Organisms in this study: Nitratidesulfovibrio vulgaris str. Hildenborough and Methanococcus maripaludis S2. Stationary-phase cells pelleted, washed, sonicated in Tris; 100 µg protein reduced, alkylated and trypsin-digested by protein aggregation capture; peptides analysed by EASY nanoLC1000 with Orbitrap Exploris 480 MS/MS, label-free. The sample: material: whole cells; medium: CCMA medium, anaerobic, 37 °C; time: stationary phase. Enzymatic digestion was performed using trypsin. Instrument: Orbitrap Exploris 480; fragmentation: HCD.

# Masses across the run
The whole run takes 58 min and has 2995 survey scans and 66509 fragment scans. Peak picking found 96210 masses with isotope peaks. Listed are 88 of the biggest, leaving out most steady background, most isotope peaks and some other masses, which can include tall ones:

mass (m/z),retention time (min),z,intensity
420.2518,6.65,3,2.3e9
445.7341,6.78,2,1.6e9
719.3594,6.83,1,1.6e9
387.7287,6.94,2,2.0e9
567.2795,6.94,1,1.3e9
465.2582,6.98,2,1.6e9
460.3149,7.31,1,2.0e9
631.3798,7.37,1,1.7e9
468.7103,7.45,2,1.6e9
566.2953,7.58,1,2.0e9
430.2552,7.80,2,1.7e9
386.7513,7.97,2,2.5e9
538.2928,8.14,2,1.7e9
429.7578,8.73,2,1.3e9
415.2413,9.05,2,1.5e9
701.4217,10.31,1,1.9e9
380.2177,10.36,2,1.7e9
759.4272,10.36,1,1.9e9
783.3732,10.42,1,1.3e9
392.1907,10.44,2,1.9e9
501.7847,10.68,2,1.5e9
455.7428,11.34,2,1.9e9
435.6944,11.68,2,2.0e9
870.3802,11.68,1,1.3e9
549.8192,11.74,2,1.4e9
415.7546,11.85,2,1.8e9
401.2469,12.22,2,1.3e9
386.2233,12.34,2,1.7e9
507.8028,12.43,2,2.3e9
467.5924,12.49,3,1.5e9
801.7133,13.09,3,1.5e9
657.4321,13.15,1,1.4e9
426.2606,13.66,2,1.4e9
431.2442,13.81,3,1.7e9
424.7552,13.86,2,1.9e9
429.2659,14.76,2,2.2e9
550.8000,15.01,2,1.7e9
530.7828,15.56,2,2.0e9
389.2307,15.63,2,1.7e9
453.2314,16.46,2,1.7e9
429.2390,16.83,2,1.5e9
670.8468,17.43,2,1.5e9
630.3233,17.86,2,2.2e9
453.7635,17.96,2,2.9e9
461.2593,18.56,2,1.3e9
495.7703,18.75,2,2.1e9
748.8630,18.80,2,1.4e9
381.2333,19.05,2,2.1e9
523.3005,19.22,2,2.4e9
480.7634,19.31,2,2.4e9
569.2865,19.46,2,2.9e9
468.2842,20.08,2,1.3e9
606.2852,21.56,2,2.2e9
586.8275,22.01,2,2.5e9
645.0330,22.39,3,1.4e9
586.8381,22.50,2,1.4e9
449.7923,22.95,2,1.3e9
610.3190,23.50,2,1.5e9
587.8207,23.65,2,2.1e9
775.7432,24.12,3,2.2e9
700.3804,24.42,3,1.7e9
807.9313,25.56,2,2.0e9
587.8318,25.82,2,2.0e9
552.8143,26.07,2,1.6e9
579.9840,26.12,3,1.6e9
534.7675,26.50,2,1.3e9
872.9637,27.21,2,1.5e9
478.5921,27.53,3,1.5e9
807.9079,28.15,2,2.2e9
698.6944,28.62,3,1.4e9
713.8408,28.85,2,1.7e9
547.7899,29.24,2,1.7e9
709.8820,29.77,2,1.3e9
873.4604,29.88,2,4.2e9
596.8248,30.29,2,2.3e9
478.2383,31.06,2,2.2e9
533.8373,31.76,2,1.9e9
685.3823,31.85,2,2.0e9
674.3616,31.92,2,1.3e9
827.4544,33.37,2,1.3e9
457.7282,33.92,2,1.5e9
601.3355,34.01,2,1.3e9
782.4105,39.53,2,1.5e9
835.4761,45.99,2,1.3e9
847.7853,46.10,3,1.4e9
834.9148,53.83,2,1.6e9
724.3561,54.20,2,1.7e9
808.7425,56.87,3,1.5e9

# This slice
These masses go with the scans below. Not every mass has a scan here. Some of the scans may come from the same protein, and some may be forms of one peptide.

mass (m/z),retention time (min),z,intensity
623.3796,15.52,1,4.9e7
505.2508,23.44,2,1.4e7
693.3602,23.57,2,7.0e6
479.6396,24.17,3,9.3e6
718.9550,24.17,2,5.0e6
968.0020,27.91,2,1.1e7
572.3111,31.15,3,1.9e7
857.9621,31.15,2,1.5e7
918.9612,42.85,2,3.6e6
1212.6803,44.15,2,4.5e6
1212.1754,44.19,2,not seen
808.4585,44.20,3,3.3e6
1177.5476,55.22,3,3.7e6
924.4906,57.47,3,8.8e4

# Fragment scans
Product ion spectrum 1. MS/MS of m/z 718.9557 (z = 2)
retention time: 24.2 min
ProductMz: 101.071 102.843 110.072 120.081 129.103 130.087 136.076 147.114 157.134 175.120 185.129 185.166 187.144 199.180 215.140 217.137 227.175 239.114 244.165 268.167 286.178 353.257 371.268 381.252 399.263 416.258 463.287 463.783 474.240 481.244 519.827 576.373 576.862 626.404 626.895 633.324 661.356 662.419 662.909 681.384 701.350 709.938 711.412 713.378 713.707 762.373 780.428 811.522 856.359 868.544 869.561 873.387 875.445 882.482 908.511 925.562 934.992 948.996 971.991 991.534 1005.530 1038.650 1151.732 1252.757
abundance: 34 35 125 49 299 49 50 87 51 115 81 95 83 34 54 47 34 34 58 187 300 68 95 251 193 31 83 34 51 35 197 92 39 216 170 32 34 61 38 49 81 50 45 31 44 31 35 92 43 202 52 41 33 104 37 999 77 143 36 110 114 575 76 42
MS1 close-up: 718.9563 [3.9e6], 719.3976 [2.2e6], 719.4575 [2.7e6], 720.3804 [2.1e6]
Top hit: LATIIGGGKPILQR (99%)
From: FAD-dependent protein C-terminal domain-containing protein (DVU_0637, Q72EE1, Nitratidesulfovibrio vulgaris)
Fragment assignments: 925.562 is y9 | 1038.650 is y10 | 286.178 is b3 | 381.252 is b4-H2O | 626.404 is y5 | 868.544 is y8 | 519.827 is y10 2+ | 399.263 is b4 | 268.167 is b3-H2O | 626.895 is y12 2+ | 175.120 is y1 | 371.268 is a4 | 811.522 is y7 | 576.373 is y11 2+ | 463.287 is y9 2+ | 187.144 is int. TI-CO | 185.129 is b2 | 1151.732 is y11 | 662.419 is y13 2+ | 215.140 is int. TI | 157.134 is a2 | 101.071 is immonium Q | 199.180 is int. II-CO | 227.175 is int. II | 416.258 is y3

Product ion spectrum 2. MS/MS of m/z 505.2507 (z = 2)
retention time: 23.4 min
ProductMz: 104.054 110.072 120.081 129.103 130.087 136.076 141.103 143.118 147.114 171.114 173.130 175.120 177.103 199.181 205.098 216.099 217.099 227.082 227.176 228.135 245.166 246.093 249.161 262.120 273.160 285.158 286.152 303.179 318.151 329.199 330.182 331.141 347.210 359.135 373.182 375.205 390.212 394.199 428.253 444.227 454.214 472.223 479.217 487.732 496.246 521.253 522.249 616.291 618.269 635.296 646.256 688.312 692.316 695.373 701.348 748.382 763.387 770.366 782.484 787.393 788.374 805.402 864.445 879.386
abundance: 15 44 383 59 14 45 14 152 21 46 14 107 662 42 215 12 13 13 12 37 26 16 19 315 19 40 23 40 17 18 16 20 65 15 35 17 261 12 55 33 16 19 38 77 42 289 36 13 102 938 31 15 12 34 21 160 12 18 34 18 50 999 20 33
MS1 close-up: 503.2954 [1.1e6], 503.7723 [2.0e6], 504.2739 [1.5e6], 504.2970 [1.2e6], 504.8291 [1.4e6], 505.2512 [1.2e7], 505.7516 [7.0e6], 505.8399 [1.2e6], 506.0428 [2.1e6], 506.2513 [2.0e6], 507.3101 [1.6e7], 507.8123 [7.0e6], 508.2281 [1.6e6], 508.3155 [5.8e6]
Top hit: GFGLNMSQR (99%)
From: FAD-dependent protein C-terminal domain-containing protein (DVU_0637, Q72EE1, Nitratidesulfovibrio vulgaris)
Fragment assignments: 805.402 is y7 | 635.296 is y5 | 177.103 is a2 | 120.081 is immonium F | 262.120 is b3 | 521.253 is y4 | 390.212 is y3 | 205.098 is b2 | 748.382 is y6 | 143.118 is int. GL-CO | 175.120 is y1 | 618.269 is y5-NH3 | 347.210 is a4 | 788.374 is y7-NH3 | 171.114 is int. GL | 496.246 is precursor-H2O 2+ | 303.179 is y2 | 285.158 is int. GLN | 228.135 is int. LN | 373.182 is y3-NH3 | 286.152 is y2-NH3 | 472.223 is b5-NH3 | 787.393 is y7-H2O | 375.205 is b4 | 318.151 is y5 2+ | 246.093 is int. NM | 104.054 is immonium M | 216.099 is int. SQ | 394.199 is y7-H2O 2+

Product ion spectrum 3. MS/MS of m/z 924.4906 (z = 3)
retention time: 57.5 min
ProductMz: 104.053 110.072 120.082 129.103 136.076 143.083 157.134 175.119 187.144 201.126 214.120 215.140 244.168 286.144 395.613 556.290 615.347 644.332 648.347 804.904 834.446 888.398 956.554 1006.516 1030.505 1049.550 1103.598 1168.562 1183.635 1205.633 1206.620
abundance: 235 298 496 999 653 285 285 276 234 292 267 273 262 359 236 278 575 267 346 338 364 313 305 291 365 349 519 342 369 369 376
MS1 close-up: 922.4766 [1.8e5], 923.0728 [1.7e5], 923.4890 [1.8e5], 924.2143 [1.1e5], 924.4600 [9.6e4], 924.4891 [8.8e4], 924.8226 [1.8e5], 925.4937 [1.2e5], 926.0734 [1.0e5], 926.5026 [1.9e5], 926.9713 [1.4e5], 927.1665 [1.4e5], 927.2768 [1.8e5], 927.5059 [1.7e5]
Top hit: no peptide assigned

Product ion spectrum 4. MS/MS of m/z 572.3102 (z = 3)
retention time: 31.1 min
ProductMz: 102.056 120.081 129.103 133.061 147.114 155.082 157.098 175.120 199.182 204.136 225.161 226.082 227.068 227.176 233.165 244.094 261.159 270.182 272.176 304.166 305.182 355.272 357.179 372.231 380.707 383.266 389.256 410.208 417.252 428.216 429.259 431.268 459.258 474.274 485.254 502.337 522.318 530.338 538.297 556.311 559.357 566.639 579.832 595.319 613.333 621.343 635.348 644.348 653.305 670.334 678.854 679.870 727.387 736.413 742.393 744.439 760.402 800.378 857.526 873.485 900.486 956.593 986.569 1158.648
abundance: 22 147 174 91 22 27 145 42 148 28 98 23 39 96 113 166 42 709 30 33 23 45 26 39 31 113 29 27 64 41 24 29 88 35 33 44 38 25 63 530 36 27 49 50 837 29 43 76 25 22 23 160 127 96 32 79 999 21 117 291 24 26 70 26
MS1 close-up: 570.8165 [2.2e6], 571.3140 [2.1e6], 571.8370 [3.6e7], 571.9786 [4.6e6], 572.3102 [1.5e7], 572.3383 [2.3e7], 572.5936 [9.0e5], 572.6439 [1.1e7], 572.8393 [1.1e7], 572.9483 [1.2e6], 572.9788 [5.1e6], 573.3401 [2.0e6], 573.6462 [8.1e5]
Top hit: DQLAEDSVIEQALKR (99%)
From: Amino acid ABC transporter, periplasmic amino acid-binding protein (DVU_0675, Q72EA3, Nitratidesulfovibrio vulgaris)
Fragment assignments: 244.094 is b2 | 679.870 is y12 2+ | 857.526 is y7 | 736.413 is y13 2+ | 744.439 is y6 | 644.348 is y11 2+ | 579.832 is y10 2+ | 635.348 is y11-H2O 2+ | 175.120 is y1 | 428.216 is b4 | 227.068 is b2-NH3 | 522.318 is y9 2+ | 410.208 is b4-H2O | 956.593 is y8 | 357.179 is b3 | 1158.648 is y10 | 226.082 is b2-H2O | 102.056 is immonium E
Probable second peptide in the scan: GVLLFGPPGTGK [z=2] - 147.114 is y1 | 157.098 is b2 | 204.136 is y2 | 270.182 is b3 | 305.182 is y3 | 383.266 is b4 | 459.258 is y5 | 530.338 is b5 | 556.311 is y6 | 613.333 is y7 | 760.402 is y8 | 873.485 is y9 | 986.569 is y10

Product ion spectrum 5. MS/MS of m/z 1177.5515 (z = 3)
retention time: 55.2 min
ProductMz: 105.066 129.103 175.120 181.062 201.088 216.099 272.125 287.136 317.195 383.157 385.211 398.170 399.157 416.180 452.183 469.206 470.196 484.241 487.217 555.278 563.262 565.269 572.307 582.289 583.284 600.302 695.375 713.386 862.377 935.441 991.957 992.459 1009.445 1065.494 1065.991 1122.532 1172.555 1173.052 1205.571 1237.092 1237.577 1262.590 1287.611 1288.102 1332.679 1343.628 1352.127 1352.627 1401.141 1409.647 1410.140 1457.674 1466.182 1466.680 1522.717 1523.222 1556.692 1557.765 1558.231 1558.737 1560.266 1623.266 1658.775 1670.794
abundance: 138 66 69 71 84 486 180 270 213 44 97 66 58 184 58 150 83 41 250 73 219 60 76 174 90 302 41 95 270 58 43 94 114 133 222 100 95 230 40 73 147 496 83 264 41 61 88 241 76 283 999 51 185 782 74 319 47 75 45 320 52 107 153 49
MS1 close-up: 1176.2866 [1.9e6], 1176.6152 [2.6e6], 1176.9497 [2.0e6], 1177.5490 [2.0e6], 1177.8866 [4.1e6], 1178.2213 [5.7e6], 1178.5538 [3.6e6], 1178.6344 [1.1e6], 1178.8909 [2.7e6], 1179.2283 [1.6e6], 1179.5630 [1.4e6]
Top hit: SQAEALIDETETIFNRFGMDGPVFPSDMDAAR (99%)
From: FAD-dependent protein C-terminal domain-containing protein (DVU_0637, Q72EE1, Nitratidesulfovibrio vulgaris)
Fragment assignments: 1262.590 is y12 | 216.099 is b2 | 600.302 is b6 | 1409.647 is y25 2+ | 862.377 is y8 | 287.136 is b3 | 487.217 is b5 | 1352.627 is y24 2+ iso1 | 1173.052 is y21 2+ iso1 | 1065.991 is y19 2+ iso1 | 563.262 is y5 | 317.195 is y3 | 1466.182 is y26 2+ | 416.180 is b4 | 272.125 is int. AEA | 582.289 is b6-H2O | 469.206 is b5-H2O | 1065.494 is y19 2+ | 1009.445 is y9 | 385.211 is int. AEAL | 713.386 is b7 | 1172.555 is y21 2+ | 992.459 is y18 2+ iso1 | 1352.127 is y24 2+ | 201.088 is int. AE | 1287.611 is y23 2+ | 470.196 is b5-NH3 | 572.307 is a6 | 1522.717 is y27 2+ | 175.120 is y1 | 398.170 is b4-H2O | 399.157 is b4-NH3 | 1457.674 is y26-NH3 2+ | 1558.231 is y28 2+ | 991.957 is y18 2+ | 695.375 is b7-H2O | 1205.571 is y11

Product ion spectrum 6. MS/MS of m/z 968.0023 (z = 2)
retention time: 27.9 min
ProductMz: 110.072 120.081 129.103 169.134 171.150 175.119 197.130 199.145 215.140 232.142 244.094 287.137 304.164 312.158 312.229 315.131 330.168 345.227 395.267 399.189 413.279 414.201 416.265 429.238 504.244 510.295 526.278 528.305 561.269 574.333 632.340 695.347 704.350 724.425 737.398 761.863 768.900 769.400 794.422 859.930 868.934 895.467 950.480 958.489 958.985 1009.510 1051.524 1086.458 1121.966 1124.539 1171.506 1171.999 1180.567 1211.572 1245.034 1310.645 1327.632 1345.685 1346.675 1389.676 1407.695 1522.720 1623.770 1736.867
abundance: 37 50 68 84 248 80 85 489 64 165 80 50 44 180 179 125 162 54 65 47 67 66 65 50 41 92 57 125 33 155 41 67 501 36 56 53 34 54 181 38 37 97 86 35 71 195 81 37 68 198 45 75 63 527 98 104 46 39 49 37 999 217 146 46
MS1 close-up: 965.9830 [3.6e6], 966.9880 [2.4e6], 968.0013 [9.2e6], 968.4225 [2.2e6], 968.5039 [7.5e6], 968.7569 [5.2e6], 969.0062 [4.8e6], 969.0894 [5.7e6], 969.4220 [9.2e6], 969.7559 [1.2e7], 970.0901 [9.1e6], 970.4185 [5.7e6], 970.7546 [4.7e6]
Top hit: VVLTDPVSDNTGYGTAIGR (99%)
From: FAD-dependent protein C-terminal domain-containing protein (DVU_0637, Q72EE1, Nitratidesulfovibrio vulgaris)
Fragment assignments: 1407.695 is y14 | 1211.572 is y12 | 704.350 is y14 2+ | 199.145 is b2 | 171.150 is a2 | 1522.720 is y15 | 1124.539 is y11 | 1009.510 is y10 | 794.422 is y8 | 312.158 is int. DPV | 312.229 is b3 | 232.142 is y2 | 330.168 is int. LTD | 574.333 is y6 | 1623.770 is y16 | 528.305 is b5 | 1310.645 is y13 | 895.467 is y9 | 510.295 is b5-H2O | 197.130 is int. PV | 169.134 is int. PV-CO | 175.119 is y1 | 958.985 is precursor-H2O 2+ | 413.279 is b4 | 695.347 is y14-H2O 2+ | 395.267 is b4-H2O | 416.265 is y4 | 215.140 is int. LT | 737.398 is y7 | 345.227 is y3 | 761.863 is y15 2+ | 429.238 is int. VLTD | 399.189 is int. DPVS | 1736.867 is y17 | 859.930 is y17-H2O 2+ | 1389.676 is y14-H2O | 868.934 is y17 2+ | 724.425 is b7

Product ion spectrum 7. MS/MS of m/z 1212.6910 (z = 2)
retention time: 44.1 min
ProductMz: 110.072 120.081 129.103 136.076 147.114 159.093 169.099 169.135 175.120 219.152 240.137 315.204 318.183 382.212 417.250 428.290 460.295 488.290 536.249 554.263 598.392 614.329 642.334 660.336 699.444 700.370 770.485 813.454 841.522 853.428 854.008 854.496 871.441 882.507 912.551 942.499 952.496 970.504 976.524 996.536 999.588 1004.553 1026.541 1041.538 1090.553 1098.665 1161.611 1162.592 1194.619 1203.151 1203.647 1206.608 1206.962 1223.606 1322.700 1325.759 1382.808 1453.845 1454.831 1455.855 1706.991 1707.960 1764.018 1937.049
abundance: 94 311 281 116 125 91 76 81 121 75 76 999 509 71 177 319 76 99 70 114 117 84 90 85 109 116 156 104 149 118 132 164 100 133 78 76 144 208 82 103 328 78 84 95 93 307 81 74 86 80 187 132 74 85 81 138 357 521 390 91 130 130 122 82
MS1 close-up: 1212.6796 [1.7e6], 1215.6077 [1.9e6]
Top hit: GLFVAGDGPGVAGNIVSAAATGIIPAK isolated at M+1 (90%)
From: FAD-dependent protein C-terminal domain-containing protein (DVU_0637, Q72EE1, Nitratidesulfovibrio vulgaris)
Fragment assignments: 315.204 is y3 | 1453.845 is y16 | 318.183 is b3 | 1382.808 is y15 | 999.588 is y11 | 428.290 is y4 | 120.081 is immonium F | 1098.665 is y12 | 129.103 is y1-H2O | 970.504 is b11 | 1203.647 is precursor-NH3 2+ | 417.250 is b4 | 770.485 is y8 | 841.522 is y9 | 952.496 is b11-H2O | 882.507 is y20 2+ | 854.008 is y19 2+ | 1706.991 is y19 | 147.114 is y1 | 1764.018 is y20 | 853.428 is b10-H2O | 598.392 is y6 | 699.444 is y7 | 871.441 is b10 | 488.290 is b5 | 1041.538 is b12 | 642.334 is b7-H2O | 1194.619 is b14-H2O | 660.336 is b7 | 1203.151 is precursor-H2O 2+ | 912.551 is y10 | 460.295 is a5 | 169.099 is int. PA | 382.212 is int. PGVAG

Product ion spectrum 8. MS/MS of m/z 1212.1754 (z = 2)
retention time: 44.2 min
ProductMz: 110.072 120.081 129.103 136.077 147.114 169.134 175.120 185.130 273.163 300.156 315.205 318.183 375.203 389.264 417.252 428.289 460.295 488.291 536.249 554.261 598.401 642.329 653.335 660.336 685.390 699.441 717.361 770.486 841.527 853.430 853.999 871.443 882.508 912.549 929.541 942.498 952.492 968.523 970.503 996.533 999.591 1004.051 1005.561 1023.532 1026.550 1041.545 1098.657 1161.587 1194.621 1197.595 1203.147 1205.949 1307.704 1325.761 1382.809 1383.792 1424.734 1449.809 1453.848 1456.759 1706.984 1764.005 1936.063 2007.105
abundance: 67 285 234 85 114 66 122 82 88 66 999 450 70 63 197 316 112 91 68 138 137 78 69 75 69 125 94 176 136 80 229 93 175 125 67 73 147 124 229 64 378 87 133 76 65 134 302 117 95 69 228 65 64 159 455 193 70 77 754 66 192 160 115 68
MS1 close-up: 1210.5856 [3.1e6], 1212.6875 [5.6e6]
Top hit: GLFVAGDGPGVAGNIVSAAATGIIPAK (99%)
From: FAD-dependent protein C-terminal domain-containing protein (DVU_0637, Q72EE1, Nitratidesulfovibrio vulgaris)
Fragment assignments: 315.205 is y3 | 1453.848 is y16 | 1382.809 is y15 | 318.183 is b3 | 999.591 is y11 | 428.289 is y4 | 1098.657 is y12 | 120.081 is immonium F | 129.103 is y1-H2O | 970.503 is b11 | 853.999 is y19 2+ | 417.252 is b4 | 1706.984 is y19 | 770.486 is y8 | 882.508 is y20 2+ | 1764.005 is y20 | 952.492 is b11-H2O | 598.401 is y6 | 841.527 is y9 | 1041.545 is b12 | 699.441 is y7 | 912.549 is y10 | 968.523 is y22 2+ | 1936.063 is y22 | 147.114 is y1 | 460.295 is a5 | 717.361 is b8 | 871.443 is b10 | 488.291 is b5 | 1004.051 is y23 2+ | 853.430 is b10-H2O | 642.329 is b7-H2O | 1023.532 is b12-H2O | 660.336 is b7 | 375.203 is int. FVAG | 2007.105 is y23 | 1307.704 is b15-H2O

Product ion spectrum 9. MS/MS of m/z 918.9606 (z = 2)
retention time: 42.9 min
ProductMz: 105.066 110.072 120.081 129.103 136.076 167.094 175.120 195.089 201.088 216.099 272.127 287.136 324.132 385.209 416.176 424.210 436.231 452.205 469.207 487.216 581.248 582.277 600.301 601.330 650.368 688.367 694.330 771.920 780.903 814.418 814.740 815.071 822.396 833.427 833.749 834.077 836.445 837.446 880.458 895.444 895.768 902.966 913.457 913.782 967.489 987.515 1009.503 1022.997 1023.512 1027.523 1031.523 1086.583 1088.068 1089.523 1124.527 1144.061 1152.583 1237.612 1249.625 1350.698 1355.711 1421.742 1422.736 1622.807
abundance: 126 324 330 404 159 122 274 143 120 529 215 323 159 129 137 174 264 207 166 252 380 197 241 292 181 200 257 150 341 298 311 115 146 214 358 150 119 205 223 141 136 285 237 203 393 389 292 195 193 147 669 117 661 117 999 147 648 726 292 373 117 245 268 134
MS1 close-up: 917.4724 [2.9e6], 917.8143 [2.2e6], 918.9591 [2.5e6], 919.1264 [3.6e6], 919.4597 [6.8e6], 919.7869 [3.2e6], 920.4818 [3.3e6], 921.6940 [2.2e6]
Relative to scan 5, this peptide measures about 1693.73 Da lighter. Shared peaks include that scan's b2, b3, b4, b5, b6 and y1.
Top hit: SQAEALIDETETIFNR (99%)
From: FAD-dependent protein C-terminal domain-containing protein (DVU_0637, Q72EE1, Nitratidesulfovibrio vulgaris)
Fragment assignments: 1124.527 is y9 | 1237.612 is y10 | 216.099 is b2 | 1350.698 is y11 | 120.081 is immonium F | 287.136 is b3 | 1009.503 is y8 | 175.120 is y1 | 1422.736 is y12 iso1 | 436.231 is y3 | 487.216 is b5 | 1421.742 is y12 | 600.301 is b6 | 880.458 is y7 | 272.127 is int. AEA | 650.368 is y5 | 469.207 is b5-H2O | 416.176 is b4 | 385.209 is int. AEAL

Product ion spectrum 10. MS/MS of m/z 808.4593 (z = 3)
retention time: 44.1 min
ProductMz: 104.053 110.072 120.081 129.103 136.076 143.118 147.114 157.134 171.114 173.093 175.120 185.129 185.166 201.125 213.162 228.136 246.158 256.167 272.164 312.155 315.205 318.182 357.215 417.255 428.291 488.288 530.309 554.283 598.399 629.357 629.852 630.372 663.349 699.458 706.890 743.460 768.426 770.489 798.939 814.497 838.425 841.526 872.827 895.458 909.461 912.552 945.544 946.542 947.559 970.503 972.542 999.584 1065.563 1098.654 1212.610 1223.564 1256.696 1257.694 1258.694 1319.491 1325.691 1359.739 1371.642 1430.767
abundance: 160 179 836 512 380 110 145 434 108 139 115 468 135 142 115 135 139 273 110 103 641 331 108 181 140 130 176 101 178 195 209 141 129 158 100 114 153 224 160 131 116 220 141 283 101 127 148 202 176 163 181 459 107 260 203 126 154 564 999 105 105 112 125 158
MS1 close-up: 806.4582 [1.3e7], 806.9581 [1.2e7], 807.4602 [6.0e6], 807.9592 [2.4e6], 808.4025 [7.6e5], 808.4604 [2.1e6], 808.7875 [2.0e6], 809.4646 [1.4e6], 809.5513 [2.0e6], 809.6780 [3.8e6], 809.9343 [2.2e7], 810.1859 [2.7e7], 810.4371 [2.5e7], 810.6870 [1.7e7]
Same neutral mass as scan 8, in a different charge state and at about the same time. The peaks in common include scan 8's y3, y4, y6, y8, y9, y10, y11 and y12.
Top hit: GLFVAGDGPGVAGNIVSAAATGIIPAK (90%)
From: FAD-dependent protein C-terminal domain-containing protein (DVU_0637, Q72EE1, Nitratidesulfovibrio vulgaris)
Fragment assignments: 120.081 is immonium F | 315.205 is y3 | 129.103 is y1-H2O | 999.584 is y11 | 318.182 is b3 | 1098.654 is y12 | 770.489 is y8 | 841.526 is y9 | 1212.610 is b14 | 417.255 is b4 | 598.399 is y6 | 970.503 is b11 | 147.114 is y1 | 201.125 is y2-NH3 | 428.291 is y4 | 228.136 is int. VAG | 488.288 is b5 | 912.552 is y10 | 272.164 is int. TGI | 143.118 is a2 | 171.114 is b2 | 1325.691 is b15

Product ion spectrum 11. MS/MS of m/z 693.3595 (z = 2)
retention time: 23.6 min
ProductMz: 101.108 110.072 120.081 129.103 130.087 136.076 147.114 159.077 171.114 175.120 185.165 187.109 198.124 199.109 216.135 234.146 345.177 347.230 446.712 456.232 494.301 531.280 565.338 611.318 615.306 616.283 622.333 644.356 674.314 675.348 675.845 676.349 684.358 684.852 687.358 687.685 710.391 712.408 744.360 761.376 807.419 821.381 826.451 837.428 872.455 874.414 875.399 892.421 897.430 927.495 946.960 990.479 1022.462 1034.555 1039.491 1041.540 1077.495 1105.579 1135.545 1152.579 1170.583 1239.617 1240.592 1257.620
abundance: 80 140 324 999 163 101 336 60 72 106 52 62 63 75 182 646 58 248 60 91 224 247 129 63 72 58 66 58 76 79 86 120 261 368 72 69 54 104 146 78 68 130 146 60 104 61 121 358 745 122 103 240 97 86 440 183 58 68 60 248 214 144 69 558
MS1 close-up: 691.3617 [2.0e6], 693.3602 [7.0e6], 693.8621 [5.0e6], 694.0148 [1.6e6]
Top hit: KSENTNFAFLSK (99%)
From: FAD-dependent protein C-terminal domain-containing protein (DVU_0637, Q72EE1, Nitratidesulfovibrio vulgaris)
Fragment assignments: 129.103 is y1-H2O | 234.146 is y2 | 1257.620 is y11 | 1039.491 is b9 | 684.852 is precursor-NH3 2+ | 892.421 is b8 | 147.114 is y1 | 120.081 is immonium F | 684.358 is precursor-H2O 2+ | 347.230 is y3 | 1152.579 is b10 | 494.301 is y4 | 1170.583 is y10 | 1041.540 is y9 | 216.135 is b2 | 130.087 is y1-NH3 | 826.451 is y7 | 1239.617 is b11 | 821.381 is b7 | 565.338 is y5 | 927.495 is y8 | 875.399 is b8-NH3 | 712.408 is y6 | 1022.462 is b9-NH3 | 101.108 is a1 | 674.314 is b6 | 199.109 is b2-NH3 | 1240.592 is y11-NH3 | 198.124 is b2-H2O | 874.414 is b8-H2O | 446.712 is b8 2+ | 1135.545 is b10-NH3 | 345.177 is b3

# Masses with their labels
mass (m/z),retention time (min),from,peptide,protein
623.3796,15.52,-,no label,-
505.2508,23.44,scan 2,GFGLNMSQR,FAD-dependent protein C-terminal domain-containing protein (Q72EE1)
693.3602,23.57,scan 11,KSENTNFAFLSK,FAD-dependent protein C-terminal domain-containing protein (Q72EE1)
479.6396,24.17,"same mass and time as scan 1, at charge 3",LATIIGGGKPILQR,FAD-dependent protein C-terminal domain-containing protein (Q72EE1)
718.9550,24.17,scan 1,LATIIGGGKPILQR,FAD-dependent protein C-terminal domain-containing protein (Q72EE1)
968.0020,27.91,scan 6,VVLTDPVSDNTGYGTAIGR,FAD-dependent protein C-terminal domain-containing protein (Q72EE1)
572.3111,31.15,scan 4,DQLAEDSVIEQALKR,"Amino acid ABC transporter, periplasmic amino acid-binding protein (Q72EA3)"
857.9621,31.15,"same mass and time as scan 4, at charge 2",DQLAEDSVIEQALKR,"Amino acid ABC transporter, periplasmic amino acid-binding protein (Q72EA3)"
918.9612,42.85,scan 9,SQAEALIDETETIFNR,FAD-dependent protein C-terminal domain-containing protein (Q72EE1)
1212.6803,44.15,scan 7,GLFVAGDGPGVAGNIVSAAATGIIPAK isolated at M+1,FAD-dependent protein C-terminal domain-containing protein (Q72EE1)
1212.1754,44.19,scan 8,GLFVAGDGPGVAGNIVSAAATGIIPAK,FAD-dependent protein C-terminal domain-containing protein (Q72EE1)
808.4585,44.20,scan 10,GLFVAGDGPGVAGNIVSAAATGIIPAK,FAD-dependent protein C-terminal domain-containing protein (Q72EE1)
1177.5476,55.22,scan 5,SQAEALIDETETIFNRFGMDGPVFPSDMDAAR,FAD-dependent protein C-terminal domain-containing protein (Q72EE1)
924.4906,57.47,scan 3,no label,-

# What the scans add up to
- Scans 1, 2, 5, 6, 7, 8, 9, 10 and 11: 7 peptides of FAD-dependent protein C-terminal domain-containing protein (DVU_0637, Q72EE1, Nitratidesulfovibrio vulgaris). These scans cover residues 94-125, 218-226, 295-339 and 428-454 of its 462 residues.